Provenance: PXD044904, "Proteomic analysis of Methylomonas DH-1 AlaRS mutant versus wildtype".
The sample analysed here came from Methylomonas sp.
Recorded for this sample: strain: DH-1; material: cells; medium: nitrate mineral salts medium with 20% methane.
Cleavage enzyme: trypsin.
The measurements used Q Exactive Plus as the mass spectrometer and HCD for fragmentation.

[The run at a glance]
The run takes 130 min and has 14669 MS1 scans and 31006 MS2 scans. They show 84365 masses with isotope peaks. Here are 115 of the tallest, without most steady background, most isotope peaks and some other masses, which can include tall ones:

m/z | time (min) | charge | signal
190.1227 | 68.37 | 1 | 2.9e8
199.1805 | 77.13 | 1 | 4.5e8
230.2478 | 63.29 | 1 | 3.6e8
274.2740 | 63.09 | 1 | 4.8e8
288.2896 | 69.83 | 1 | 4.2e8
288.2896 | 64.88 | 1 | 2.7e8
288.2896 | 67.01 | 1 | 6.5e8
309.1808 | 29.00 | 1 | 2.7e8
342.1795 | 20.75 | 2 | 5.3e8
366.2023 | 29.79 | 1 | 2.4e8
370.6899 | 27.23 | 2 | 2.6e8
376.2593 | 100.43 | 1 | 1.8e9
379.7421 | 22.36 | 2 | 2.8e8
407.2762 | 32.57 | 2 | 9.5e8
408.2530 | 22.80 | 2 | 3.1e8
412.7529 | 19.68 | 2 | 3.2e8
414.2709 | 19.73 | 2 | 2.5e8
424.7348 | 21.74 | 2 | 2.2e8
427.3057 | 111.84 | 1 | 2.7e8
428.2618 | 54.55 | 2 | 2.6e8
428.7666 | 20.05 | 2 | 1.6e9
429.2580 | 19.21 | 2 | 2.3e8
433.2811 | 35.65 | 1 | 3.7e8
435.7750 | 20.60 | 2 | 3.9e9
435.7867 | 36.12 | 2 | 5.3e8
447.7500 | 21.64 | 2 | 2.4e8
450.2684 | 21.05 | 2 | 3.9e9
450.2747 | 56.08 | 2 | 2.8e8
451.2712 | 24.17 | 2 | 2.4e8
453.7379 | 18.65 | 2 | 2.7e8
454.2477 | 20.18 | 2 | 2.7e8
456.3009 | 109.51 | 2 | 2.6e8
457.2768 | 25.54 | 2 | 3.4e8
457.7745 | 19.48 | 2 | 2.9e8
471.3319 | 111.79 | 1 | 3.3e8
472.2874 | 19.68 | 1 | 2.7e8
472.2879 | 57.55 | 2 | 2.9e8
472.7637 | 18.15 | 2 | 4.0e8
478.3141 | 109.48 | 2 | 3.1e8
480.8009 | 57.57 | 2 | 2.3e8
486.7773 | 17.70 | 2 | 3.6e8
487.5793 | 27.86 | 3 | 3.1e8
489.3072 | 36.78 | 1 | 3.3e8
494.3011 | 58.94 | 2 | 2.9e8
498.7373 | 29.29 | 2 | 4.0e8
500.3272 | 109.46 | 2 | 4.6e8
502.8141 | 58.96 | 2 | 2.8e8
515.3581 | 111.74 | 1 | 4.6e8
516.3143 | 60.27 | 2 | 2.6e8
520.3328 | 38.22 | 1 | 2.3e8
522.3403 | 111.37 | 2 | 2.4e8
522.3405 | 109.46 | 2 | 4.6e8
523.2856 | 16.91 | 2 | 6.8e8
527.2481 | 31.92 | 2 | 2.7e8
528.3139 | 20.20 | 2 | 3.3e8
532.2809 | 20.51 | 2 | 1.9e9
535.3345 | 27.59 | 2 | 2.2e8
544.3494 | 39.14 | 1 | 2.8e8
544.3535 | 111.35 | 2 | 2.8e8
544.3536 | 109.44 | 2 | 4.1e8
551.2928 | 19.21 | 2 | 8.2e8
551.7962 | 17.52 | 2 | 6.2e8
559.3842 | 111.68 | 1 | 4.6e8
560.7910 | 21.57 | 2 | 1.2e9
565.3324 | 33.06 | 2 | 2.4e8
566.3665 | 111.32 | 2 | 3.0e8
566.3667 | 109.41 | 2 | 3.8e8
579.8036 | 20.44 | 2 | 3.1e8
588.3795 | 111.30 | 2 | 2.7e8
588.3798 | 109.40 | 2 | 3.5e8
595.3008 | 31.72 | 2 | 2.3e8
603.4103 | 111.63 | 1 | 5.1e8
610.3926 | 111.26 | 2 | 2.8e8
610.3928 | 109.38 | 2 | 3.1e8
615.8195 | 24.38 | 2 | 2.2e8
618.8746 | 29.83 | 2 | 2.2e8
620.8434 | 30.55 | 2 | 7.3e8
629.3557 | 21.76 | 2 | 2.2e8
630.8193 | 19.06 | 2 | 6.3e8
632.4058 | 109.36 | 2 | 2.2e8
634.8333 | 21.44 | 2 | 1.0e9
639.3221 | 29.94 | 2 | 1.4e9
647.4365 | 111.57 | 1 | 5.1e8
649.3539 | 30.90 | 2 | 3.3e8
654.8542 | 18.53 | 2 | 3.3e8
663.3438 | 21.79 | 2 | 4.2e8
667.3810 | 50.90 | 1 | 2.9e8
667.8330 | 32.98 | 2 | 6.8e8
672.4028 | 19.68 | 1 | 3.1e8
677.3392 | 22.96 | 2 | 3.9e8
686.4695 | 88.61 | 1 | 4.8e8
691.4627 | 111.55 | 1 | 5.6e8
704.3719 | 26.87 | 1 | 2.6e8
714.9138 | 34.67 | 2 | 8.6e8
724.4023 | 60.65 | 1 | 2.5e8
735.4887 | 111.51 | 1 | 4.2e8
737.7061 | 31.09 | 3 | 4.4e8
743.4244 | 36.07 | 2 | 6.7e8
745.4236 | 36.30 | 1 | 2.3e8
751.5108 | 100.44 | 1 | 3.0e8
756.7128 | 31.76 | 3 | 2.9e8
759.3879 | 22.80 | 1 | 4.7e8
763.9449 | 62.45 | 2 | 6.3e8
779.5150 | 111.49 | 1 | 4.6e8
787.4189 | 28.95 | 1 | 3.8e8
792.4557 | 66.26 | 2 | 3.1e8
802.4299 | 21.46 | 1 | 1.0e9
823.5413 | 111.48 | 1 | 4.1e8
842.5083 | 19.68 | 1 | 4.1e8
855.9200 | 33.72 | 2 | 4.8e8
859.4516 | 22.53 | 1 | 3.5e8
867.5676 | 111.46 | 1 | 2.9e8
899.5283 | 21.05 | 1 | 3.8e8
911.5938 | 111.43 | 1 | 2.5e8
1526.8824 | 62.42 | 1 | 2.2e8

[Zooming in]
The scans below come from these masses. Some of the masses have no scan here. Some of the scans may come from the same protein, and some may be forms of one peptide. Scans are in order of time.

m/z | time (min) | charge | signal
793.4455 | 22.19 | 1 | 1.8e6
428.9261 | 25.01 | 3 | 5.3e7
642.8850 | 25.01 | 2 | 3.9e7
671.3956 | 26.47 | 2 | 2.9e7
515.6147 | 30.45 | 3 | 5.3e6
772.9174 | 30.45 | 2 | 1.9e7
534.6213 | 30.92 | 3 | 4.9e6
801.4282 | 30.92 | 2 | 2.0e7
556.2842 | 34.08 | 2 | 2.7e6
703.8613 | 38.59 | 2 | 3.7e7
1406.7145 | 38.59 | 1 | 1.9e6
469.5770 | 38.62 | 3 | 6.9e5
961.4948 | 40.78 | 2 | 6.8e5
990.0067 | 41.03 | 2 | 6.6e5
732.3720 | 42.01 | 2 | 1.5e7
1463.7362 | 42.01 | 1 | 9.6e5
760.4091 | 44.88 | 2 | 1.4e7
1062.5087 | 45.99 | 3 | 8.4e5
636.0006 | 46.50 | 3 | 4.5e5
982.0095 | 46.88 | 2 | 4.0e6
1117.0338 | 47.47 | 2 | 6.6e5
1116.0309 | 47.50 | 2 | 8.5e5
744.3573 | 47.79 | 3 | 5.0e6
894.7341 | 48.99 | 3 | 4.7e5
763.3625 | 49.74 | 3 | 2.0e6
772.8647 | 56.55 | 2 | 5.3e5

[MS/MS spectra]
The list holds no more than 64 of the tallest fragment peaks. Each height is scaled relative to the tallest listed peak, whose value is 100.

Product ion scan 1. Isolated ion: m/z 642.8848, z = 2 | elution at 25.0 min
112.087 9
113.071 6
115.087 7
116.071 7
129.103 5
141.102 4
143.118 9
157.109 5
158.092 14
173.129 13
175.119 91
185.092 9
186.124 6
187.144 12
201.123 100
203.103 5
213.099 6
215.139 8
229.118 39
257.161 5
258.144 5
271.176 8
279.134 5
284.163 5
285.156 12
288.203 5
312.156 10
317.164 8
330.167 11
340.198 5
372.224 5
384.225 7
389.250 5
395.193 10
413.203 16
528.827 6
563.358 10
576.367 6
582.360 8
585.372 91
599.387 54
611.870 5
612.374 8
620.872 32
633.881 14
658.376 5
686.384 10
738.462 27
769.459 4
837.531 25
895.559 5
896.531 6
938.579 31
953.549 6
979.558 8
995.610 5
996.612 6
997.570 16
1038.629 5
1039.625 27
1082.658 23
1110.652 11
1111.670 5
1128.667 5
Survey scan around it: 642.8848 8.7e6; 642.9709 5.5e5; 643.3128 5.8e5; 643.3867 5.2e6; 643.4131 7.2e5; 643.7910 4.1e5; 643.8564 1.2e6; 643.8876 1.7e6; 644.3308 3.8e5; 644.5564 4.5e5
Peak assignments:
ion	m/z
imm R-NH3	112.087
y1-H2O	157.109
y1-NH3	158.092
y1	175.119
int TT-H2O	185.092
int LT-CO	187.144
a2	201.123
int TT	203.103
int LT	215.139
b2	229.118
y2-NH3	271.176
y2	288.203
b3-H2O	312.156
b3	330.167
y3-NH3	372.224
y3	389.250
b4-H2O	413.203
y9²⁺	528.827
y10-H2O²⁺	576.367
y5-NH3	582.360
y10²⁺	585.372
y5	599.387
prec-H2O²⁺	633.881
b6	686.384
y6-NH3	738.462
y7-NH3	837.531
y8-NH3	938.579
b9-H2O	979.558
b9	997.570
y9-NH3	1039.625
a10	1082.658
b10	1110.652
Candidate peptides:
- DLTTVRPITIR	confident, 99%
Protein: Polyribonucleotide nucleotidyltransferase (pnp, A0A291IL37, Methylomonas koyamae)

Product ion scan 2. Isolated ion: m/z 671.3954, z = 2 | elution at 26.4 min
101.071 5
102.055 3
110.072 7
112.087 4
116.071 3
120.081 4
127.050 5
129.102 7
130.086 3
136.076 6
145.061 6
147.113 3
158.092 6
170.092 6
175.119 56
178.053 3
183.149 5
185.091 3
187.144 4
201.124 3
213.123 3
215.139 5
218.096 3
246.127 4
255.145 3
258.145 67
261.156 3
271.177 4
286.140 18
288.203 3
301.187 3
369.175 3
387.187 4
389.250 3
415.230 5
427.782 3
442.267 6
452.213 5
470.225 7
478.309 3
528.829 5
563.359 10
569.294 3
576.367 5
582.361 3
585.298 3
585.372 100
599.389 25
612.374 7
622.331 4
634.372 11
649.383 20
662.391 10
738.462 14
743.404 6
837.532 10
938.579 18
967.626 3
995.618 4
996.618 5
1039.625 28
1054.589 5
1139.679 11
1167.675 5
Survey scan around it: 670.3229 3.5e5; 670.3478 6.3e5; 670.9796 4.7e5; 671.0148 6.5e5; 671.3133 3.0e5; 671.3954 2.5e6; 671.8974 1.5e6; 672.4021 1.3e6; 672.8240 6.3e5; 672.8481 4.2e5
Relative to scan 1, the neutral mass is about 57.02 Da heavier. Shared peaks include that scan's y1, y2, y3, y5, y9²⁺ and y10²⁺. Moved by the same mass: scan 1's b2 to 286.140, b3 to 387.187, b6 to 743.404, b9 to 1054.589, b10 to 1167.675.
Peak assignments:
ion	m/z
imm R-NH3	112.087
a1	145.061
y1-NH3	158.092
y1	175.119
int LT-CO	187.144
int TV	201.124
int LT	215.139
a2	258.145
y2-NH3	271.177
b2	286.140
y2	288.203
b3-H2O	369.175
b3	387.187
y3	389.250
y7²⁺	427.782
b4-H2O	470.225
y8²⁺	478.309
y9²⁺	528.829
b5-H2O	569.294
y10-H2O²⁺	576.367
y5-NH3	582.361
y10²⁺	585.372
y5	599.389
prec-H2O²⁺	662.391
y6-NH3	738.462
b6	743.404
y7-NH3	837.532
y8-NH3	938.579
y9-NH3	1039.625
b9	1054.589
a10	1139.679
b10	1167.675
Candidate peptides:
- [+57.0215]-DLTTVRPITIR	likely, 80%
- D[+57.0215]LTTVRPITIR	unlikely, 5%
Protein: Polyribonucleotide nucleotidyltransferase (pnp, A0A291IL37, Methylomonas koyamae)

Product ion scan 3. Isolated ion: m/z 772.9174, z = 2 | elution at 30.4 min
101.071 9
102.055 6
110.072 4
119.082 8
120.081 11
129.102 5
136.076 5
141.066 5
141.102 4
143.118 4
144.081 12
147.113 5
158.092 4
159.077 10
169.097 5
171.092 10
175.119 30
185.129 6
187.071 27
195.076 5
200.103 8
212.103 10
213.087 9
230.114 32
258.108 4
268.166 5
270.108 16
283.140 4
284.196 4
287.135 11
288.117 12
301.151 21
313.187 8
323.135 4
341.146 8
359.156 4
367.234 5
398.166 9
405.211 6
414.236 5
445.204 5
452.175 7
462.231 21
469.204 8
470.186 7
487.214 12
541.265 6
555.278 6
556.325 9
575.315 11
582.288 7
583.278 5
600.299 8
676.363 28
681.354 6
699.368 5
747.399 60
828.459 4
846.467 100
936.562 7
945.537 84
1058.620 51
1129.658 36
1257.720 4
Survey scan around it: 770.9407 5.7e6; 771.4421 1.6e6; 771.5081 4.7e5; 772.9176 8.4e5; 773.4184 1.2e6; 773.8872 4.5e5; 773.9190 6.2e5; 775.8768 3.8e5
Peak assignments:
ion	m/z
imm Q	101.071
imm E	102.055
y1-NH3	158.092
a2	159.077
y1	175.119
int AL	185.129
b2	187.071
int QA	200.103
int TQ-H2O	212.103
int TQ	230.114
b3-H2O	270.108
int TQA-H2O	283.140
int ALV	284.196
y2-NH3	287.135
b3	288.117
int TQA	301.151
int QAL	313.187
int ETQ-H2O	341.146
int ETQ	359.156
b4-H2O	398.166
y3	405.211
int TQAL	414.236
y4-NH3	445.204
y4	462.231
b5-H2O	469.204
b5-NH3	470.186
b5	487.214
y11-H2O²⁺	556.325
y5	575.315
b6-H2O	582.288
b6-NH3	583.278
b6	600.299
y6	676.363
b7-H2O	681.354
b7	699.368
y7	747.399
y8-H2O	828.459
y8	846.467
y9	945.537
y10	1058.620
y11	1129.658
y12	1257.720
Candidate peptides:
- GETQALVVATLGTER	confident, 99%
Protein: Polyribonucleotide nucleotidyltransferase (pnp, A0A291IL37, Methylomonas koyamae)

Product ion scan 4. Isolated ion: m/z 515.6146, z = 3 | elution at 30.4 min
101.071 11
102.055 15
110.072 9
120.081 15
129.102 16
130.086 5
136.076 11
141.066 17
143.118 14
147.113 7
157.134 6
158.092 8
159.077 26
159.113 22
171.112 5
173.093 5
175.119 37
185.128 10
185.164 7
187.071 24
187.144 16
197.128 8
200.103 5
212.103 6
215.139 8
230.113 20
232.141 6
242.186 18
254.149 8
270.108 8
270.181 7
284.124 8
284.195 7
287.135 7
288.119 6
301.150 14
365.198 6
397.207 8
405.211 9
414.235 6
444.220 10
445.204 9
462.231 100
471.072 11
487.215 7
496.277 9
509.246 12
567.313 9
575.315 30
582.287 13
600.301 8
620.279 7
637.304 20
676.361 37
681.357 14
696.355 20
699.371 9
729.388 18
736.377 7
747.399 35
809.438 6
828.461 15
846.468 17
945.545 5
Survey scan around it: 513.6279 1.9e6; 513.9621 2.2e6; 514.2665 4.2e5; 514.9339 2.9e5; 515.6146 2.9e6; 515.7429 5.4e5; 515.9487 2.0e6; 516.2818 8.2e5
The same neutral mass as scan 3, in a different charge state and at about the same time. Shared peaks include that scan's y1, y3, y4, y5, y6, y7, y8 and y9.
Peak assignments:
ion	m/z
imm Q	101.071
imm E	102.055
int VA-CO	143.118
int AL-CO	157.134
y1-NH3	158.092
a2	159.077
int VA	171.112
int AT	173.093
y1	175.119
int AL	185.128
b2	187.071
int TL-CO	187.144
int TL-H2O	197.128
int QA	200.103
int TQ-H2O	212.103
int TL	215.139
int TQ	230.113
b3-H2O	270.108
int VVA	270.181
int ALV	284.195
y2-NH3	287.135
b3	288.119
int TQA	301.150
y7-H2O²⁺	365.198
y3	405.211
int TQAL	414.235
y4-H2O	444.220
y4-NH3	445.204
y4	462.231
b5	487.215
y5	575.315
b6-H2O	582.287
b6	600.301
y6	676.361
b7-H2O	681.357
b7	699.371
y7-H2O	729.388
y7	747.399
y8-H2O	828.461
y8	846.468
y9	945.545
Candidate peptides:
- GETQALVVATLGTER	confident, 99%
Protein: Polyribonucleotide nucleotidyltransferase (pnp, A0A291IL37, Methylomonas koyamae)

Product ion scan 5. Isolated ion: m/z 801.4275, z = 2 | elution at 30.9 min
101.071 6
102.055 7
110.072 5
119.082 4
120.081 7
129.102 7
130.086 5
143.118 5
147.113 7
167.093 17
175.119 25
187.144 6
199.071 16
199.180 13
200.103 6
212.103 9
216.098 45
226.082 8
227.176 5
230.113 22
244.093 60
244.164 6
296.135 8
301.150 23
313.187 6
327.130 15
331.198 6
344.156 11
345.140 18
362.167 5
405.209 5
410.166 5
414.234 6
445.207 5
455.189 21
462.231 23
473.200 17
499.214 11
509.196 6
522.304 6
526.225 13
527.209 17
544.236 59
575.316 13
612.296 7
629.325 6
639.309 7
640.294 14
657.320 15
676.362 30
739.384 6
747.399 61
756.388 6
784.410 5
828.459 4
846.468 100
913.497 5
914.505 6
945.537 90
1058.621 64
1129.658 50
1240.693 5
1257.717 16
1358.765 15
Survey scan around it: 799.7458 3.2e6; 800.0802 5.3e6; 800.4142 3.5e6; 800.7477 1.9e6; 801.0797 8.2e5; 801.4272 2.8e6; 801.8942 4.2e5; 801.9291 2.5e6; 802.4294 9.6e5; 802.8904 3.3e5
Peak assignments:
ion	m/z
imm Q	101.071
imm E	102.055
y1	175.119
int QA	200.103
int TQ-H2O	212.103
a2	216.098
b2-H2O	226.082
int TQ	230.113
b2	244.093
int TQA	301.150
int QAL	313.187
b3-H2O	327.130
b3	345.140
y3	405.209
int TQAL	414.234
y4-NH3	445.207
b4-H2O	455.189
y4	462.231
b4	473.200
b5-H2O	526.225
b5-NH3	527.209
b5	544.236
y5	575.316
a6	629.325
b6-H2O	639.309
b6-NH3	640.294
b6	657.320
y6	676.362
y7	747.399
b7	756.388
y8-H2O	828.459
y8	846.468
y9	945.537
y10	1058.621
y11	1129.658
y12-NH3	1240.693
y12	1257.717
y13	1358.765
Candidate peptides:
- GE[+57.0215]TQALVVATLGTER	unlikely, 35%
- [+57.0215]-GETQALVVATLGTER	unlikely, 30%
Protein: Polyribonucleotide nucleotidyltransferase (pnp, A0A291IL37, Methylomonas koyamae), if the peptide is right

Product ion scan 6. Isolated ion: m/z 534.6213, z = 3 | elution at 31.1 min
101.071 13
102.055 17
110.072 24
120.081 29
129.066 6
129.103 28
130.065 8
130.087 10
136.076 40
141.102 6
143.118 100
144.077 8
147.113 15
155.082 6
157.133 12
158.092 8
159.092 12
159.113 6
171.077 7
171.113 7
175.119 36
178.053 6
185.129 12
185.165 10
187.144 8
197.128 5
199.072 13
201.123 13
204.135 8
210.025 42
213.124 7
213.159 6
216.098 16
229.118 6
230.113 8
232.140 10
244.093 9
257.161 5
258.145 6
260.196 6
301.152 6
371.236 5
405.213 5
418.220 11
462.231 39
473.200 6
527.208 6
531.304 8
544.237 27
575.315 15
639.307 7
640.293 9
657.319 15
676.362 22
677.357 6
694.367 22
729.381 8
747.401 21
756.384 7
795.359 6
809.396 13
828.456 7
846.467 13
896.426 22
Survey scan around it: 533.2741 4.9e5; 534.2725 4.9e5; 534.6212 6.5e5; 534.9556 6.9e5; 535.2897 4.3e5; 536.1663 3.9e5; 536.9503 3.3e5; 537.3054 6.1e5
Peak assignments:
ion	m/z
imm Q	101.071
imm E	102.055
y1-NH3	158.092
y1	175.119
a2	216.098
b2	244.093
int TQA	301.152
y3	405.213
y4	462.231
b4	473.200
b5-NH3	527.208
b5	544.237
y5	575.315
b6-H2O	639.307
b6-NH3	640.293
b6	657.319
y6	676.362
y7	747.401
b7	756.384
y8-H2O	828.456
y8	846.467
Candidate peptides:
- [+57.0215]-GETQALVVATLGTER	possible, 45%
- GE[+57.0215]TQALVVATLGTER	unlikely, 20%
Protein: Polyribonucleotide nucleotidyltransferase (pnp, A0A291IL37, Methylomonas koyamae), if the peptide is right

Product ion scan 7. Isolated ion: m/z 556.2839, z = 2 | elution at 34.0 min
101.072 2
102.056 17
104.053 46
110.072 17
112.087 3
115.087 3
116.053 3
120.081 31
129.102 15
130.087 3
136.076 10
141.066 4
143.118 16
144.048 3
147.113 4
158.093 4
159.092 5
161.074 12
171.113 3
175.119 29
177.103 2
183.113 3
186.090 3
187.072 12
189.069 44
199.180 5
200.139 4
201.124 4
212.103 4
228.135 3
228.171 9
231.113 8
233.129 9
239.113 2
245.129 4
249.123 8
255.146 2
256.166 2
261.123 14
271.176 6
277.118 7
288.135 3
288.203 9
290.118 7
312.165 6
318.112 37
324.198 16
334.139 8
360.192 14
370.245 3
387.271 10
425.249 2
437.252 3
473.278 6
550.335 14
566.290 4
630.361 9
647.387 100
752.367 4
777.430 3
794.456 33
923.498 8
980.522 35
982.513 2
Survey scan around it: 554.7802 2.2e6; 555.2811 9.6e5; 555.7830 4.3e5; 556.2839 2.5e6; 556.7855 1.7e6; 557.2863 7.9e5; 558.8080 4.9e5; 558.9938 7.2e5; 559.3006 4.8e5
Peak assignments:
ion	m/z
imm E	102.056
imm M	104.053
imm R-NH3	112.087
imm F	120.081
imm Y	136.076
y1-NH3	158.093
a2	161.074
y1	175.119
int GE	187.072
b2	189.069
int PY-CO	233.129
int FP	245.129
int EF-CO	249.123
int PY	261.123
y2-NH3	271.176
int EF	277.118
y2	288.203
a3	290.118
b3	318.112
y5²⁺	324.198
int GEF	334.139
int PYV	360.192
y3-NH3	370.245
y3	387.271
int PYVL	473.278
y4	550.335
y5-NH3	630.361
y5	647.387
y6-NH3	777.430
y6	794.456
y7	923.498
y8	980.522
Candidate peptides:
- MGEFPYVLR	confident, 99%
Protein: Polyribonucleotide nucleotidyltransferase (pnp, A0A291IL37, Methylomonas koyamae)

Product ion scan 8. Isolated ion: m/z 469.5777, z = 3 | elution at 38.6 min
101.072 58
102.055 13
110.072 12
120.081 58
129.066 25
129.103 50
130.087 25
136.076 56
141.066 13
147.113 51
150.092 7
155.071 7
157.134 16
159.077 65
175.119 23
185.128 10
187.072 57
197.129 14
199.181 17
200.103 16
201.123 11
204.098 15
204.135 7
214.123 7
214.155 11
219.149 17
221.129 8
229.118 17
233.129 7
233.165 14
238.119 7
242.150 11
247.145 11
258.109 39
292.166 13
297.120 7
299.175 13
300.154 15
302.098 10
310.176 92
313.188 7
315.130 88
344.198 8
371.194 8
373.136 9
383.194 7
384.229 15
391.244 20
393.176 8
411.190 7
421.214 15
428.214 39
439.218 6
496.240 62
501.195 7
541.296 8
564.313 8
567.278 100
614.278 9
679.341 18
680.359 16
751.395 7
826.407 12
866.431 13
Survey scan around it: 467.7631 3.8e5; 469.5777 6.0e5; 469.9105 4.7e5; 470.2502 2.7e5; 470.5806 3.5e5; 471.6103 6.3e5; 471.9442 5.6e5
Peak assignments:
ion	m/z
imm Q	101.072
imm E	102.055
int AG	129.066
y1-H2O	129.103
y1-NH3	130.087
imm Y	136.076
y1	147.113
int AL-CO	157.134
a2	159.077
int AL	185.128
b2	187.072
int AQ	200.103
int ID-CO	201.123
int QI-CO	214.155
int ID	229.118
int QI	242.150
int AGE	258.109
y2-H2O	292.166
b3-H2O	297.120
int IDA	300.154
y2	310.176
int AQI	313.188
b3	315.130
int DALA	371.194
b4-NH3	411.190
b4	428.214
y3	439.218
y4	496.240
b5	541.296
y5	567.278
y6	680.359
y7	751.395
y8	866.431
Candidate peptides:
- DAQIIDALAGEYK	confident, 99%
Protein: Polyribonucleotide nucleotidyltransferase (pnp, A0A291IL37, Methylomonas koyamae)

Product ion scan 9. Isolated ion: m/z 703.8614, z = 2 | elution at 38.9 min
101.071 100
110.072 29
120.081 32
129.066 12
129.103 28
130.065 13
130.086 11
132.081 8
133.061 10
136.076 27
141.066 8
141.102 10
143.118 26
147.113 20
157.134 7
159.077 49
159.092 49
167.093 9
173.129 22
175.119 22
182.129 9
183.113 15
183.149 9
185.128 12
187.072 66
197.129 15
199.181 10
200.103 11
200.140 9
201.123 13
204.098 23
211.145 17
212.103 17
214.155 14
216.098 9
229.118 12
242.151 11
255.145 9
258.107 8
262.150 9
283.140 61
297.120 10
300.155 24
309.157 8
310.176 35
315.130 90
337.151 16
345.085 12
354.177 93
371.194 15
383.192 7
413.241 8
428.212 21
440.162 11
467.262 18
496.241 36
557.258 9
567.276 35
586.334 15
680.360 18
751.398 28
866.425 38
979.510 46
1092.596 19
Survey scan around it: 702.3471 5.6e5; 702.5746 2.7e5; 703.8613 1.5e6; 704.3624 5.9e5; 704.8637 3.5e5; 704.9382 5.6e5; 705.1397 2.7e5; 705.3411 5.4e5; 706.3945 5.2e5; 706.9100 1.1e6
Same neutral mass as scan 8, at another charge and at about the same time. The peaks in common include scan 8's b4, y1, y2, y4, y5, y6, y7 and y8.
Peak assignments:
ion	m/z
imm Q	101.071
y1-H2O	129.103
y1-NH3	130.086
imm Y	136.076
y1	147.113
a2	159.077
b2	187.072
int LAG	242.151
int AGE	258.107
b3-H2O	297.120
int IDA	300.155
y2	310.176
b3	315.130
int DALA	371.194
int IIDA	413.241
b4	428.212
y4	496.241
y5	567.276
y6	680.360
y7	751.398
y8	866.425
y9	979.510
y10	1092.596
Candidate peptides:
- DAQIIDALAGEYK	confident, 99%
Protein: Polyribonucleotide nucleotidyltransferase (pnp, A0A291IL37, Methylomonas koyamae)

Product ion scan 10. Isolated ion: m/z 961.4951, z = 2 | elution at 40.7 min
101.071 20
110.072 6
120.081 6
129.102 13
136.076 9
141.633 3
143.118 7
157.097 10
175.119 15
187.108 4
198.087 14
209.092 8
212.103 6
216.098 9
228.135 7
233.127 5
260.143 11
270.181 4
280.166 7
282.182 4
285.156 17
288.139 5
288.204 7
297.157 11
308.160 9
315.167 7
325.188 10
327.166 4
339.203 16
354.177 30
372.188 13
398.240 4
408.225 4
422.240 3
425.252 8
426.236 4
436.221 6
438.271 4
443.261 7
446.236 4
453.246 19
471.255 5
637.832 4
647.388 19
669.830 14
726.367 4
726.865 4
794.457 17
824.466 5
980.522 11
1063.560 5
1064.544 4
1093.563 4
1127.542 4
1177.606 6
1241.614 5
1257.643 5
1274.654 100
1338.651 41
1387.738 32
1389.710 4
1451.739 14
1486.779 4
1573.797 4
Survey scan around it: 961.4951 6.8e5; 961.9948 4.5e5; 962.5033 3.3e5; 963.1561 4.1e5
Compared with scan 7, the neutral mass is about 810.42 Da heavier. Recurring here: that scan's y1, y2, y5, y6 and y8.
Peak assignments:
ion	m/z
imm Q	101.071
imm F	120.081
a2	129.102
imm Y	136.076
b2	157.097
y1	175.119
int SV	187.108
int QS-H2O	198.087
int PN	212.103
int QS	216.098
int VQ	228.135
b3	285.156
y2	288.204
int VQS-H2O	297.157
int VQS	315.167
int LPN	325.188
b4-H2O	354.177
b4	372.188
a5	443.261
b5-H2O	453.246
b5	471.255
y11-CH4SO²⁺	637.832
y5	647.388
y11²⁺	669.830
y12²⁺	726.367
y12²⁺ isotope	726.865
y6	794.457
y8	980.522
y9-CH4SO	1063.560
b11-CH4SO	1064.544
y10-CH4SO	1177.606
y11-CH4SO	1274.654
y11	1338.651
y12-CH4SO	1387.738
y12	1451.739
Candidate peptides:
- GVQSVLPNM[+15.9949]GEFPYVLR	confident, 99%
Protein: Polyribonucleotide nucleotidyltransferase (pnp, A0A291IL37, Methylomonas koyamae)

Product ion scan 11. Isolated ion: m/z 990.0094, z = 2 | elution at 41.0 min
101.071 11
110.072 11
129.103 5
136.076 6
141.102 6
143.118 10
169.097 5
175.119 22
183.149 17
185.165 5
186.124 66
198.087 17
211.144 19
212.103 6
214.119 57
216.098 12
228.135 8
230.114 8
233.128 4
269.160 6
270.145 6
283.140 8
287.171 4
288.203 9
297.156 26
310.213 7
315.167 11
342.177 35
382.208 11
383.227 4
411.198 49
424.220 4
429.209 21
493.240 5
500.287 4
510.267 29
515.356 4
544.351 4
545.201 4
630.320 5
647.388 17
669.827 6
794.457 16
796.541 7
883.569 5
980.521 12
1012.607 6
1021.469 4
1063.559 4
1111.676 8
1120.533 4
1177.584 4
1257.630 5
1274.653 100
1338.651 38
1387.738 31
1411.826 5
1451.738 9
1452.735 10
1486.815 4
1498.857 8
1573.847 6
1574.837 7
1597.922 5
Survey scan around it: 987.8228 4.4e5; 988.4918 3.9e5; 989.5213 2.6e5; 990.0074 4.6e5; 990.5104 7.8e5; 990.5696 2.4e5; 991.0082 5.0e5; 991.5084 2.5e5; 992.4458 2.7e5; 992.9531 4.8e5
Relative to scan 10, this peptide measures about 57.03 Da heavier. The peaks in common include scan 10's y1, y2, y5, y6, y8, y11, y11²⁺ and y12. Moved by the same mass: that scan's b3 to 342.177, b4 to 429.209.
Peak assignments:
ion	m/z
imm Q	101.071
imm Y	136.076
y1	175.119
int LP-CO	183.149
a2	186.124
int QS-H2O	198.087
int LP	211.144
int PN	212.103
b2	214.119
int QS	216.098
int VQ	228.135
y2	288.203
int VQS-H2O	297.156
int VLP	310.213
int VQS	315.167
b3	342.177
b4-H2O	411.198
b4	429.209
b5-H2O	510.267
int PNM[+15.9949]GE	545.201
y5	647.388
y11²⁺	669.827
y6	794.457
y8	980.521
y9-CH4SO	1063.559
y11-CH4SO	1274.653
y11	1338.651
y12-CH4SO	1387.738
y12	1451.738
y12 isotope	1452.735
y13-CH4SO	1486.815
y14-CH4SO	1573.847
y14-CH4SO isotope	1574.837
Candidate peptides:
- [+57.0215]-GVQSVLPNM[+15.9949]GEFPYVLR	likely, 75%
Protein: Polyribonucleotide nucleotidyltransferase (pnp, A0A291IL37, Methylomonas koyamae), if the peptide is right

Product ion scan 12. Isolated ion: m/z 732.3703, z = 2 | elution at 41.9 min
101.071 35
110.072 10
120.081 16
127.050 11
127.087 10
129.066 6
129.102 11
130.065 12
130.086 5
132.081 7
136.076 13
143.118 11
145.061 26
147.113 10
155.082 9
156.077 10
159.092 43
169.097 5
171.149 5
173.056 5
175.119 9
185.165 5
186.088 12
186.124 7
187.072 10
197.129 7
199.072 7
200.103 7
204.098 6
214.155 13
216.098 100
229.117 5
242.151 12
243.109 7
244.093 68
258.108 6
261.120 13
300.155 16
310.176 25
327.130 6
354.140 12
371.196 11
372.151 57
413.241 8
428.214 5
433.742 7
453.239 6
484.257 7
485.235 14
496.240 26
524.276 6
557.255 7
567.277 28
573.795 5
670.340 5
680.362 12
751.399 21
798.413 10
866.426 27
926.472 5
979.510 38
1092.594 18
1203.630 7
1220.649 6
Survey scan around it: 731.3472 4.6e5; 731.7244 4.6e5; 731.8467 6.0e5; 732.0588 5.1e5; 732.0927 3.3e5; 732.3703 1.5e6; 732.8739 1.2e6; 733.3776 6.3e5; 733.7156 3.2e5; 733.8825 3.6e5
Against scan 8, the neutral mass is about 57.01 Da heavier. The peaks in common include that scan's y1, y2, y4, y5, y6, y7 and y8. Moved by the same mass: that scan's b2 to 244.093, b3 to 372.151, b4 to 485.235.
Peak assignments:
ion	m/z
imm Q	101.071
int AG	129.066
y1-H2O	129.102
y1-NH3	130.086
imm Y	136.076
a1	145.061
y1	147.113
b1	173.056
int DA	187.072
int AQ	200.103
int QI-CO	214.155
a2	216.098
int ID	229.117
int QI	242.151
b2	244.093
int AGE	258.108
int IDA	300.155
y2	310.176
b3-H2O	354.140
b3	372.151
int IIDA	413.241
b4	485.235
y4	496.240
y5	567.277
y6	680.362
y7	751.399
y8	866.426
y9	979.510
y10	1092.594
y11-NH3	1203.630
y11	1220.649
Candidate peptides:
- [+57.0215]-DAQIIDALAGEYK	probable, 85%
Protein: Polyribonucleotide nucleotidyltransferase (pnp, A0A291IL37, Methylomonas koyamae)

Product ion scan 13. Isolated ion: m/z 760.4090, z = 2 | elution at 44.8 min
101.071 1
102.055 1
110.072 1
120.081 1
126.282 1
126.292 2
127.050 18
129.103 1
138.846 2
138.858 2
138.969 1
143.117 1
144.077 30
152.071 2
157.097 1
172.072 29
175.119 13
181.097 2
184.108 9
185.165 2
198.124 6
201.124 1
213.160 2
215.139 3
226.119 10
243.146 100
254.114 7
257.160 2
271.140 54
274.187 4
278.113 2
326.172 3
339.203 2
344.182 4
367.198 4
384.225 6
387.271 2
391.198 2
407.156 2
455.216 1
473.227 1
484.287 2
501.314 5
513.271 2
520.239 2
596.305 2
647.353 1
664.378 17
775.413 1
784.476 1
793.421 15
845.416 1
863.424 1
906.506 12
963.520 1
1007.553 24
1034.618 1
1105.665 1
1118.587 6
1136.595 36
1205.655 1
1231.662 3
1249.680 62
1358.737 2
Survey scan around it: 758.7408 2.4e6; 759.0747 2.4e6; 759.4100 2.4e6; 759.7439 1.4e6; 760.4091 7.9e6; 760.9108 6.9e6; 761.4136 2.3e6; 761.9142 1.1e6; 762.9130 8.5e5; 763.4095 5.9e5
Peak assignments:
ion	m/z
imm E	102.055
a1	144.077
b1	172.072
y1	175.119
int VI-CO	185.165
int VI	213.160
int TL	215.139
a2	243.146
b2-NH3	254.114
y2-NH3	257.160
b2	271.140
y2	274.187
int YN	278.113
int IET-H2O	326.172
int IET	344.182
b3-NH3	367.198
b3	384.225
y3	387.271
int YNI	391.198
int EYN	407.156
int ETLE	473.227
y4-NH3	484.287
y4	501.314
b4	513.271
int LEYN	520.239
b5-H2O	596.305
y5-NH3	647.353
y5	664.378
y6-H2O	775.413
y6	793.421
y7	906.506
y8	1007.553
y9-H2O	1118.587
y9	1136.595
y10-H2O	1231.662
y10	1249.680
Candidate peptides:
- [+57.0215]-NVIETLEYNIVR	probable, 85%
Protein: Polyribonucleotide nucleotidyltransferase (pnp, A0A291IL37, Methylomonas koyamae)

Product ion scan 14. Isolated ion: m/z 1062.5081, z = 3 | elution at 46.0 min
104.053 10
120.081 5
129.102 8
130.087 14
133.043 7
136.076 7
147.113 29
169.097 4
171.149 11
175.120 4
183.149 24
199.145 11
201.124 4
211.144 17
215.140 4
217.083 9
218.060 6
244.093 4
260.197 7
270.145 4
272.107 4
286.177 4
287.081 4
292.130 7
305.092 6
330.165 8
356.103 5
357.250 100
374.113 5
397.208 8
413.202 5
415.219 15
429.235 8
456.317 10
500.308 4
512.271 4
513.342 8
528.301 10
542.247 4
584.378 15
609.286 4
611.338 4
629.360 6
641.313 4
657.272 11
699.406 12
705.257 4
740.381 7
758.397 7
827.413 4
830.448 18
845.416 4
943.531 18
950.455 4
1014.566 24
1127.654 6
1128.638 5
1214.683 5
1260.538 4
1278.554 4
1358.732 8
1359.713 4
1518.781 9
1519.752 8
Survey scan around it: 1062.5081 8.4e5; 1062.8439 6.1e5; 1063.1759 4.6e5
Peak assignments:
ion	m/z
imm M	104.053
y1-H2O	129.102
y1-NH3	130.087
imm C(cam)	133.043
y1	147.113
a2	171.149
int PI-CO	183.149
b2	199.145
int SL	201.124
int PI	211.144
int IT	215.140
int SE	217.083
int C[+57.0215]G	218.060
int DAG	244.093
y2	260.197
b3	286.177
int C[+57.0215]GS-H2O	287.081
int C[+57.0215]GS	305.092
int SEI	330.165
y3	357.250
b4-H2O	397.208
b4	415.219
int VSEI	429.235
y4	456.317
a5	500.308
y5	513.342
b5	528.301
y6	584.378
b6-H2O	611.338
b6	629.360
y7	699.406
b7-H2O	740.381
b7	758.397
b8-H2O	827.413
y8	830.448
b8	845.416
y9	943.531
y10	1014.566
y11	1127.654
y12	1214.683
b13	1278.554
y14	1358.732
y15	1518.781
Candidate peptides:
- VVSEITESN[+0.9840]GSSSMASVC[+57.0215]GSSLALMDAGVPIK picked at isotope +1	probable, 90%
Protein: Polyribonucleotide nucleotidyltransferase (pnp, A0A291IL37, Methylomonas koyamae)

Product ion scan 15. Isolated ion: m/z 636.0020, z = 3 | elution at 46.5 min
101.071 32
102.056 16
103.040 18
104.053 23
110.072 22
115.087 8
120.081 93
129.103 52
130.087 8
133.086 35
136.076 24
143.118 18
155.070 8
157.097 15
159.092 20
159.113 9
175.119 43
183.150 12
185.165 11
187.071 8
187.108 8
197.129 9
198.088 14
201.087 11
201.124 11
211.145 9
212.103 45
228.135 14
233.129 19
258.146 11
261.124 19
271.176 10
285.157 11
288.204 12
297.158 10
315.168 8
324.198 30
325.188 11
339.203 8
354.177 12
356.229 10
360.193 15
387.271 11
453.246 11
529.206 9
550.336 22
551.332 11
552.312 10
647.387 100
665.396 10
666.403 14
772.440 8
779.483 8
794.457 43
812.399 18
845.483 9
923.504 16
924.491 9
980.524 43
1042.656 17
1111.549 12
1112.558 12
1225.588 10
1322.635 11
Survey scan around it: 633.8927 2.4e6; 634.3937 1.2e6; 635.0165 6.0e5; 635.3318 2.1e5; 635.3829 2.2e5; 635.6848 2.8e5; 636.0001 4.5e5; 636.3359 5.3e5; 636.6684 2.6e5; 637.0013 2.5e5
Against scan 10, this peptide measures about 15.99 Da lighter. Recurring here: that scan's b2, b3, y1, y2, y5, y6 and y8.
Peak assignments:
ion	m/z
imm Q	101.071
imm E	102.056
imm M	104.053
imm F	120.081
a2	129.103
imm Y	136.076
b2	157.097
int SV-CO	159.113
y1	175.119
int LP-CO	183.150
int GE	187.071
int SV	187.108
int LP	211.145
int PN	212.103
int VQ	228.135
int PY-CO	233.129
int PY	261.124
y2-NH3	271.176
b3	285.157
y2	288.204
int VQS-H2O	297.158
int VQS	315.168
y5²⁺	324.198
int LPN	325.188
b4-H2O	354.177
int PYV	360.193
y3	387.271
b5-H2O	453.246
int PNMGE	529.206
y4	550.336
y5	647.387
y6	794.457
y7	923.504
y8	980.524
y9	1111.549
y9 isotope	1112.558
Candidate peptides:
- GVQSVLPNMGEFPYVLR	confident, 99%
Protein: Polyribonucleotide nucleotidyltransferase (pnp, A0A291IL37, Methylomonas koyamae)

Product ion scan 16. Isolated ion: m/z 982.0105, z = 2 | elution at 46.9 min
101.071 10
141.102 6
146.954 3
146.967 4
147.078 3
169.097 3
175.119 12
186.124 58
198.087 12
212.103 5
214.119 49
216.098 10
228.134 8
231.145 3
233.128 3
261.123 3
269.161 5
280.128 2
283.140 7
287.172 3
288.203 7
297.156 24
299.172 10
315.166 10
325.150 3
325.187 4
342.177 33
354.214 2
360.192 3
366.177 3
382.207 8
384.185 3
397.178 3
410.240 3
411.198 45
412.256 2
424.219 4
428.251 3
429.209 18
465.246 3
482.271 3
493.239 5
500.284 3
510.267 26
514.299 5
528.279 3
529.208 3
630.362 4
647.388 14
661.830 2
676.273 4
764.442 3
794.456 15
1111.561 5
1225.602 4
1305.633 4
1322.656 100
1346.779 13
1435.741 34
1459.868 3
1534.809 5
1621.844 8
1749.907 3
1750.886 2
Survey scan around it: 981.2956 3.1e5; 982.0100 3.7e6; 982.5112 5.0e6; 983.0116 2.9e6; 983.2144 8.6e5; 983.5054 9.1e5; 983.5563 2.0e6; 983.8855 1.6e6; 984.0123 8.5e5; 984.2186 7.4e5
Against scan 15, the neutral mass is about 57.02 Da heavier. The peaks in common include that scan's y1, y2, y5, y6 and y9. Moved by the same mass: that scan's b2 to 214.119, b3 to 342.177.
Peak assignments:
ion	m/z
imm Q	101.071
y1	175.119
a2	186.124
int QS-H2O	198.087
int PN	212.103
b2	214.119
int QS	216.098
int VQ	228.134
int PY-CO	233.128
int PY	261.123
y2	288.203
int VQS-H2O	297.156
int VQS	315.166
b3-NH3	325.150
int LPN	325.187
b3	342.177
int PYV	360.192
b4-H2O	411.198
int QSVL	428.251
b4	429.209
a5	500.284
b5-H2O	510.267
b5	528.279
int PNMGE	529.208
y5-NH3	630.362
y5	647.388
y11²⁺	661.830
int PNMGEF	676.273
y6	794.456
y9	1111.561
y10	1225.602
y11-NH3	1305.633
y11	1322.656
y12	1435.741
y13	1534.809
y14	1621.844
y15	1749.907
Candidate peptides:
- [+57.0215]-GVQSVLPNMGEFPYVLR	likely, 70%
Protein: Polyribonucleotide nucleotidyltransferase (pnp, A0A291IL37, Methylomonas koyamae), if the peptide is right

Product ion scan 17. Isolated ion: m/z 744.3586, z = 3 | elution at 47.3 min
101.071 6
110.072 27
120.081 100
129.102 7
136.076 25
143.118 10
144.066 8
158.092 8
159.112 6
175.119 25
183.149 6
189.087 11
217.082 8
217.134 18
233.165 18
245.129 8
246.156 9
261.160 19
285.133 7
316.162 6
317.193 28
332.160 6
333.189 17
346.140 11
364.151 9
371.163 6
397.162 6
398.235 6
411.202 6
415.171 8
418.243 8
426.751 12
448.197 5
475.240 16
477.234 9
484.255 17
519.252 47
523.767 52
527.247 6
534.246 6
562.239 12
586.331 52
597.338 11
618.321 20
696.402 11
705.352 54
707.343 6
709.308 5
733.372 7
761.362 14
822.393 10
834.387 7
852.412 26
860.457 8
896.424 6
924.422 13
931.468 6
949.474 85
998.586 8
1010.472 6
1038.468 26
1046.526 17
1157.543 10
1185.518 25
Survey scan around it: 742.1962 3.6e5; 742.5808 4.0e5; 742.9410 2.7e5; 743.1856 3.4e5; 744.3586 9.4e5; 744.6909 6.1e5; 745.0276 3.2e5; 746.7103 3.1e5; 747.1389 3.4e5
Peak assignments:
ion	m/z
imm H	110.072
imm F	120.081
imm Y	136.076
y1-NH3	158.092
y1	175.119
a2	189.087
b2	217.082
int FP-CO	217.134
int FL-CO	233.165
int FP	245.129
int FL	261.160
int FH	285.133
y3-NH3	316.162
int PFS	332.160
y3	333.189
b3-H2O	346.140
b3	364.151
int HYN	415.171
int FHY	448.197
y9²⁺	475.240
b4	477.234
y5	519.252
y10²⁺	523.767
int FHYN	562.239
y6	618.321
y7	705.352
b6	761.362
a7	896.424
b7	924.422
y9-H2O	931.468
y9	949.474
a8	1010.472
b8	1038.468
y10	1046.526
Candidate peptides:
- DTFLFHYNFPPFSVGETGR	confident, 99%
Protein: Polyribonucleotide nucleotidyltransferase (pnp, A0A291IL37, Methylomonas koyamae)

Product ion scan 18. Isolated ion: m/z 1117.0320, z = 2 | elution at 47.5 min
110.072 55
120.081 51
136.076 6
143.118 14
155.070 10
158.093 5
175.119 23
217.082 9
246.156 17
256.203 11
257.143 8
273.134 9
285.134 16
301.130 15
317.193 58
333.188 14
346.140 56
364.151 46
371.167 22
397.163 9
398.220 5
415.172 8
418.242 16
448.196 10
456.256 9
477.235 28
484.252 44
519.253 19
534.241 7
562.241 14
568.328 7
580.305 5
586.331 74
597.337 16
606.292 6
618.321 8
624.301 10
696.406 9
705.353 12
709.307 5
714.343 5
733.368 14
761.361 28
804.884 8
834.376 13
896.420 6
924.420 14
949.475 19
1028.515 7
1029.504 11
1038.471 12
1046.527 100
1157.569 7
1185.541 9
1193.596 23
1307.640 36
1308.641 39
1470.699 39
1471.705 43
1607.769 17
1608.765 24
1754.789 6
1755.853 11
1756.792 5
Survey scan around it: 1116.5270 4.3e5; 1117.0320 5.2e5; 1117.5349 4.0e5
Peak assignments:
ion	m/z
imm H	110.072
imm F	120.081
imm Y	136.076
y1-NH3	158.093
y1	175.119
b2	217.082
int HY-CO	273.134
int FH	285.134
int HY	301.130
y3	333.188
b3-H2O	346.140
b3	364.151
int LFH	398.220
int HYN	415.172
int FHY	448.196
b4	477.235
y5	519.253
int FHYN	562.241
b5-H2O	606.292
y6	618.321
b5	624.301
y7	705.353
a6	733.368
b6	761.361
b7	924.420
y9	949.475
y10-H2O	1028.515
y10-NH3	1029.504
b8	1038.471
y10	1046.527
b9	1185.541
y11	1193.596
y12	1307.640
y12 isotope	1308.641
y13	1470.699
y13 isotope	1471.705
y14	1607.769
y14 isotope	1608.765
Candidate peptides:
- DTFLFHYNFPPFSVGETGR picked at isotope +2	confident, 99%
Protein: Polyribonucleotide nucleotidyltransferase (pnp, A0A291IL37, Methylomonas koyamae)

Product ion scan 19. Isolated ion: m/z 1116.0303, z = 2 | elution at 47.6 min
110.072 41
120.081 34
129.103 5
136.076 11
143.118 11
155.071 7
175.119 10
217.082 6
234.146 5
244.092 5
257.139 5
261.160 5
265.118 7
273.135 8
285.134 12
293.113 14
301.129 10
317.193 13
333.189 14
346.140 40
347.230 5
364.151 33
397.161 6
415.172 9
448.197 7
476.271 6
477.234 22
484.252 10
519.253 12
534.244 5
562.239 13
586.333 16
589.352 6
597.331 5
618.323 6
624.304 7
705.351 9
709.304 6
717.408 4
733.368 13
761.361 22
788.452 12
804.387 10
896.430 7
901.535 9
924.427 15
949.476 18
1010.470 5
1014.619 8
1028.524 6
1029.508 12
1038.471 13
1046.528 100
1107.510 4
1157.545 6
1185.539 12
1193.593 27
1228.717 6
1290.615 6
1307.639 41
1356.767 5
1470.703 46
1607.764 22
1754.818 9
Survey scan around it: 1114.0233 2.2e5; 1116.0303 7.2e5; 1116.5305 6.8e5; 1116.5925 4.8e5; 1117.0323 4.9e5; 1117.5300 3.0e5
Same neutral mass as scan 17, at another charge and at about the same time. Shared peaks include that scan's b8, y1, y3, y5, y6, y7, y9 and y10.
Peak assignments:
ion	m/z
imm H	110.072
imm F	120.081
imm Y	136.076
y1	175.119
b2	217.082
int FH-CO	257.139
int FL	261.160
int HY-CO	273.135
int FH	285.134
int HY	301.129
y3	333.189
b3-H2O	346.140
b3	364.151
int HYN	415.172
int FHY	448.197
b4	477.234
y5	519.253
int FHYN	562.239
y6	618.323
b5	624.304
y7	705.351
a6	733.368
b6	761.361
y14²⁺	804.387
a7	896.430
b7	924.427
y9	949.476
a8	1010.470
y10-H2O	1028.524
y10-NH3	1029.508
b8	1038.471
y10	1046.528
prec-NH3²⁺	1107.510
a9	1157.545
b9	1185.539
y11	1193.593
y12-NH3	1290.615
y12	1307.639
y13	1470.703
y14	1607.764
y15	1754.818
Candidate peptides:
- DTFLFHYNFPPFSVGETGR	confident, 99%
Protein: Polyribonucleotide nucleotidyltransferase (pnp, A0A291IL37, Methylomonas koyamae)

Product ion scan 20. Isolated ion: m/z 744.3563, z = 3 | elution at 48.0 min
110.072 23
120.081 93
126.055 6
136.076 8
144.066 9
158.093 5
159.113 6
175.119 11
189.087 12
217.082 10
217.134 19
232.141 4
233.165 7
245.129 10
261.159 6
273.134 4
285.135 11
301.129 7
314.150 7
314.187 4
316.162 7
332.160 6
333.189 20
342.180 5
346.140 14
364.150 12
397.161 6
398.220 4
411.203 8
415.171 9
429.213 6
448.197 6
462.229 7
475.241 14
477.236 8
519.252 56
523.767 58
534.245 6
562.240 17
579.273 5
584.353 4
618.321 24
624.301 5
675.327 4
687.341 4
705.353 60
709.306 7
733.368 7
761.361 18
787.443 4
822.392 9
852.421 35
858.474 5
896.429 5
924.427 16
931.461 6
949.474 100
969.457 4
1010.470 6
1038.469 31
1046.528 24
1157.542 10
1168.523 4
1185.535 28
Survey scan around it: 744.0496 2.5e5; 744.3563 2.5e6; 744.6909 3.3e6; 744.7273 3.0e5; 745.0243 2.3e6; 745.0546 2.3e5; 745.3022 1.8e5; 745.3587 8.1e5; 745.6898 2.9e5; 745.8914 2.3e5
The same neutral mass as scan 19, in a different charge state and at about the same time. Recurring here: that scan's b9, y1, y3, y5, y6, y7, y9 and y10.
Peak assignments:
ion	m/z
imm H	110.072
imm F	120.081
imm Y	136.076
y1-NH3	158.093
y1	175.119
a2	189.087
b2	217.082
int FP-CO	217.134
y2	232.141
int FL-CO	233.165
int FP	245.129
int FL	261.159
int HY-CO	273.134
int FH	285.135
int HY	301.129
int PFS-H2O	314.150
y3-NH3	316.162
int PFS	332.160
y3	333.189
int FPP	342.180
b3-H2O	346.140
b3	364.150
int LFH	398.220
int HYN	415.171
int PPFS	429.213
int FHY	448.197
y4	462.229
y9²⁺	475.241
b4	477.236
y5	519.252
y10²⁺	523.767
int FHYN	562.240
y6	618.321
b5	624.301
y7-H2O	687.341
y7	705.353
a6	733.368
b6	761.361
y8	852.421
a7	896.429
b7	924.427
y9-H2O	931.461
y9	949.474
a8	1010.470
b8	1038.469
y10	1046.528
a9	1157.542
b9	1185.535
Candidate peptides:
- DTFLFHYNFPPFSVGETGR	confident, 99%
Protein: Polyribonucleotide nucleotidyltransferase (pnp, A0A291IL37, Methylomonas koyamae)

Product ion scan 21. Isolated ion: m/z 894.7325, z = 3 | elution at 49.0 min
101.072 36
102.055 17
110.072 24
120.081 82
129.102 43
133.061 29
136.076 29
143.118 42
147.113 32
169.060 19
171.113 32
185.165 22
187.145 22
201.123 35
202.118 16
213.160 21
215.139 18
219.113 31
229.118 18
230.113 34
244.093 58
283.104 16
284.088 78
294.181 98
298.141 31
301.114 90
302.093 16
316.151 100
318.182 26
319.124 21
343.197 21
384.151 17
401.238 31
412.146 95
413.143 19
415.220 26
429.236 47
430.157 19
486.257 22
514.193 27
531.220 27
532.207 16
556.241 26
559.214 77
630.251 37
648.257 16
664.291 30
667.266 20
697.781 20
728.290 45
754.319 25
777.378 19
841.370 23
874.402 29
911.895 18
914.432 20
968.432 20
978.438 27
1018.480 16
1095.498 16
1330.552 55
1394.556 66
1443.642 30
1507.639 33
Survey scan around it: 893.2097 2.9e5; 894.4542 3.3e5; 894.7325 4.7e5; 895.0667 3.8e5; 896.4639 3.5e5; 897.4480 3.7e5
Peak assignments:
ion	m/z
imm Q	101.072
a1	102.055
imm H	110.072
imm F	120.081
y1-H2O	129.102
int AV-CO	143.118
y1	147.113
b2-H2O	169.060
int AV	171.113
int VL-CO	185.165
int LS	201.123
int VL	213.160
int FA	219.113
int DI	229.118
int DQ	244.093
b3-H2O	284.088
y2	294.181
int LSD-H2O	298.141
int GDQ	301.114
b3	302.093
int LSD	316.151
int FAV	318.182
b4-H2O	412.146
int VLSD	415.220
int LSDI	429.236
b4	430.157
y4	556.241
b5-H2O	559.214
b6-H2O	630.251
b6	648.257
y6-CH4SO	664.291
y12²⁺	697.781
y6	728.290
y13²⁺	754.319
y7-CH4SO	777.378
y7	841.370
y16²⁺	911.895
y8-CH4SO	914.432
y17²⁺	968.432
y8	978.438
y12-CH4SO	1330.552
y12	1394.556
y13-CH4SO	1443.642
y13	1507.639
Candidate peptides:
- EGDQFAVLSDILGDEDHLGDM[+15.9949]DFK	confident, 99%
Protein: Polyribonucleotide nucleotidyltransferase (pnp, A0A291IL37, Methylomonas koyamae)

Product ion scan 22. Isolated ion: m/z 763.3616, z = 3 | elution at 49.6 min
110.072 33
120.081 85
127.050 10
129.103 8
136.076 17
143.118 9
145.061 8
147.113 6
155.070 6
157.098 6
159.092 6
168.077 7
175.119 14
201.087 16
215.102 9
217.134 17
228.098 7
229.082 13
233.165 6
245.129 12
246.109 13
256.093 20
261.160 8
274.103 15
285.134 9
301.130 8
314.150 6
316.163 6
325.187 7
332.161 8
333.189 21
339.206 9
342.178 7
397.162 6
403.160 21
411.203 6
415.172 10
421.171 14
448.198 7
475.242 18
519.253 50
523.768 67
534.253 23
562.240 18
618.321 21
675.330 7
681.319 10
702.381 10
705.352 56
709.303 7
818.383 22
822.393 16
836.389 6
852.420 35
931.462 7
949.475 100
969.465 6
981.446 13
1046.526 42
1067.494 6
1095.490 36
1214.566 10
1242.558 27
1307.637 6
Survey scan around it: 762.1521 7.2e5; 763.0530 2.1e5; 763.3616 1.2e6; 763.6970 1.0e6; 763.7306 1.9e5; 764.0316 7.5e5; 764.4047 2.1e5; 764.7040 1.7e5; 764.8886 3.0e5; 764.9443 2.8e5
Against scan 17, the neutral mass is about 57.01 Da heavier. Recurring here: scan 17's y3, y5, y6, y7, y9, y9²⁺, y10 and y10²⁺. Shifted by that mass: that scan's b3 to 421.171, b4 to 534.253, b6 to 818.383, b7 to 981.446, b8 to 1095.490.
Peak assignments:
ion	m/z
imm H	110.072
imm F	120.081
int VG-CO	129.103
imm Y	136.076
a1	145.061
int VG	157.098
y1	175.119
int FP-CO	217.134
int FL-CO	233.165
int FP	245.129
a2	246.109
b2-H2O	256.093
int FL	261.160
b2	274.103
int FH	285.134
int HY	301.130
int PFS-H2O	314.150
y3-NH3	316.163
int PFS	332.161
y3	333.189
int FPP	342.178
b3-H2O	403.160
int HYN	415.172
b3	421.171
int FHY	448.198
y9²⁺	475.242
y5	519.253
y10²⁺	523.768
b4	534.253
int FHYN	562.240
y6	618.321
b5	681.319
y7	705.352
b6	818.383
y8	852.420
y9-H2O	931.462
y9	949.475
b7	981.446
y10	1046.526
a8	1067.494
b8	1095.490
a9	1214.566
b9	1242.558
y12	1307.637
Candidate peptides:
- [+57.0215]-DTFLFHYNFPPFSVGETGR	likely, 70%
Protein: Polyribonucleotide nucleotidyltransferase (pnp, A0A291IL37, Methylomonas koyamae), if the peptide is right

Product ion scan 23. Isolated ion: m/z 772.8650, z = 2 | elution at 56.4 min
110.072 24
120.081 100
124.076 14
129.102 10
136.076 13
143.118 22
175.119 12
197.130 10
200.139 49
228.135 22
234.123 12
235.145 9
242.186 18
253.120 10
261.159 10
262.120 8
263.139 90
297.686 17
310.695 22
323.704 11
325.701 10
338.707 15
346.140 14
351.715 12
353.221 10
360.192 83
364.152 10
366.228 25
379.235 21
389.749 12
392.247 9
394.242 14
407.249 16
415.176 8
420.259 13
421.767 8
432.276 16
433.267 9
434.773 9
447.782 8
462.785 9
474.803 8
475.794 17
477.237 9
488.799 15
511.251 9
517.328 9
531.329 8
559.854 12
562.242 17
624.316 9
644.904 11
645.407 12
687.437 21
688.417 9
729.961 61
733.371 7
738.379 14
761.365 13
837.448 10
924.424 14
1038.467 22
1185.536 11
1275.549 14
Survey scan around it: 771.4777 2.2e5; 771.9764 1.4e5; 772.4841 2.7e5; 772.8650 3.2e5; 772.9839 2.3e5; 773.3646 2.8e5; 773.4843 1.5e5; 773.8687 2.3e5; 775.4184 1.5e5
Compared with scan 19, this peptide measures about 686.33 Da lighter. Recurring here: scan 19's b3, b4, b6, b7, b8 and b9. Shifted by that mass: that scan's y9 to 263.139 (y2 here), y10 to 360.192 (y3 here).
Peak assignments:
ion	m/z
imm H	110.072
imm F	120.081
imm Y	136.076
y2	263.139
b3-H2O	346.140
y3	360.192
b3	364.152
int HYN	415.176
b4	477.237
int FHYN	562.242
a6	733.371
b6	761.365
b7	924.424
b8	1038.467
b9	1185.536
Candidate peptides:
- DTFLFHYNFPPF	confident, 99%
Protein: Polyribonucleotide nucleotidyltransferase (pnp, A0A291IL37, Methylomonas koyamae)

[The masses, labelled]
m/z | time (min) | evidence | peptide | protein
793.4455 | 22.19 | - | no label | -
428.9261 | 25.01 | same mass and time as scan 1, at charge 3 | DLTTVRPITIR | pnp
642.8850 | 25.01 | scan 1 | DLTTVRPITIR | pnp
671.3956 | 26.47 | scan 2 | [+57.0215]-DLTTVRPITIR (site uncertain) | pnp
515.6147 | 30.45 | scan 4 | GETQALVVATLGTER | pnp
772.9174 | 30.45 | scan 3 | GETQALVVATLGTER | pnp
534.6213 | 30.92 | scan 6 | [+57.0215]-GETQALVVATLGTER (only a guess) | pnp, if the peptide is right
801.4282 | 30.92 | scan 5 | GE[+57.0215]TQALVVATLGTER (only a guess) | pnp, if the peptide is right
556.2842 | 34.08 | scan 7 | MGEFPYVLR | pnp
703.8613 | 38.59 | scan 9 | DAQIIDALAGEYK | pnp
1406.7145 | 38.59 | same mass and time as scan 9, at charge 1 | DAQIIDALAGEYK | pnp
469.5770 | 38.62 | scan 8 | DAQIIDALAGEYK | pnp
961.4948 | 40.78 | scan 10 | GVQSVLPNM[+15.9949]GEFPYVLR | pnp
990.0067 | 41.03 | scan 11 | [+57.0215]-GVQSVLPNM[+15.9949]GEFPYVLR (uncertain) | pnp, if the peptide is right
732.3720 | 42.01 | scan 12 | [+57.0215]-DAQIIDALAGEYK | pnp
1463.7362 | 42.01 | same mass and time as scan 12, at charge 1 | [+57.0215]-DAQIIDALAGEYK | pnp
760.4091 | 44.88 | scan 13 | [+57.0215]-NVIETLEYNIVR | pnp
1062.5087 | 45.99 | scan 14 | VVSEITESN[+0.9840]GSSSMASVC[+57.0215]GSSLALMDAGVPIK picked at isotope +1 | pnp
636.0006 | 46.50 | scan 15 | GVQSVLPNMGEFPYVLR | pnp
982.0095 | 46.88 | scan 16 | [+57.0215]-GVQSVLPNMGEFPYVLR (uncertain) | pnp, if the peptide is right
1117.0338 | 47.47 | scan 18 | DTFLFHYNFPPFSVGETGR picked at isotope +2 | pnp
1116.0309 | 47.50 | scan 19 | DTFLFHYNFPPFSVGETGR | pnp
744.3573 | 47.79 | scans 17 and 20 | DTFLFHYNFPPFSVGETGR | pnp
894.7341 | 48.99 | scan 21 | EGDQFAVLSDILGDEDHLGDM[+15.9949]DFK | pnp
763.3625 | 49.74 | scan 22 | [+57.0215]-DTFLFHYNFPPFSVGETGR (uncertain) | pnp, if the peptide is right
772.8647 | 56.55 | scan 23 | DTFLFHYNFPPF | pnp

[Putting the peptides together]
- Scans 1, 2, 3, 4, 7, 8, 9, 10, 12, 13, 14, 15, 17, 18, 19, 20, 21 and 23: 10 peptides of Polyribonucleotide nucleotidyltransferase (pnp, A0A291IL37, Methylomonas koyamae). These scans cover residues 292-303, 317-327, 343-389, 407-455 and 468-491 of its 692 residues. Scans 5, 6, 11, 16 and 22 may belong here too.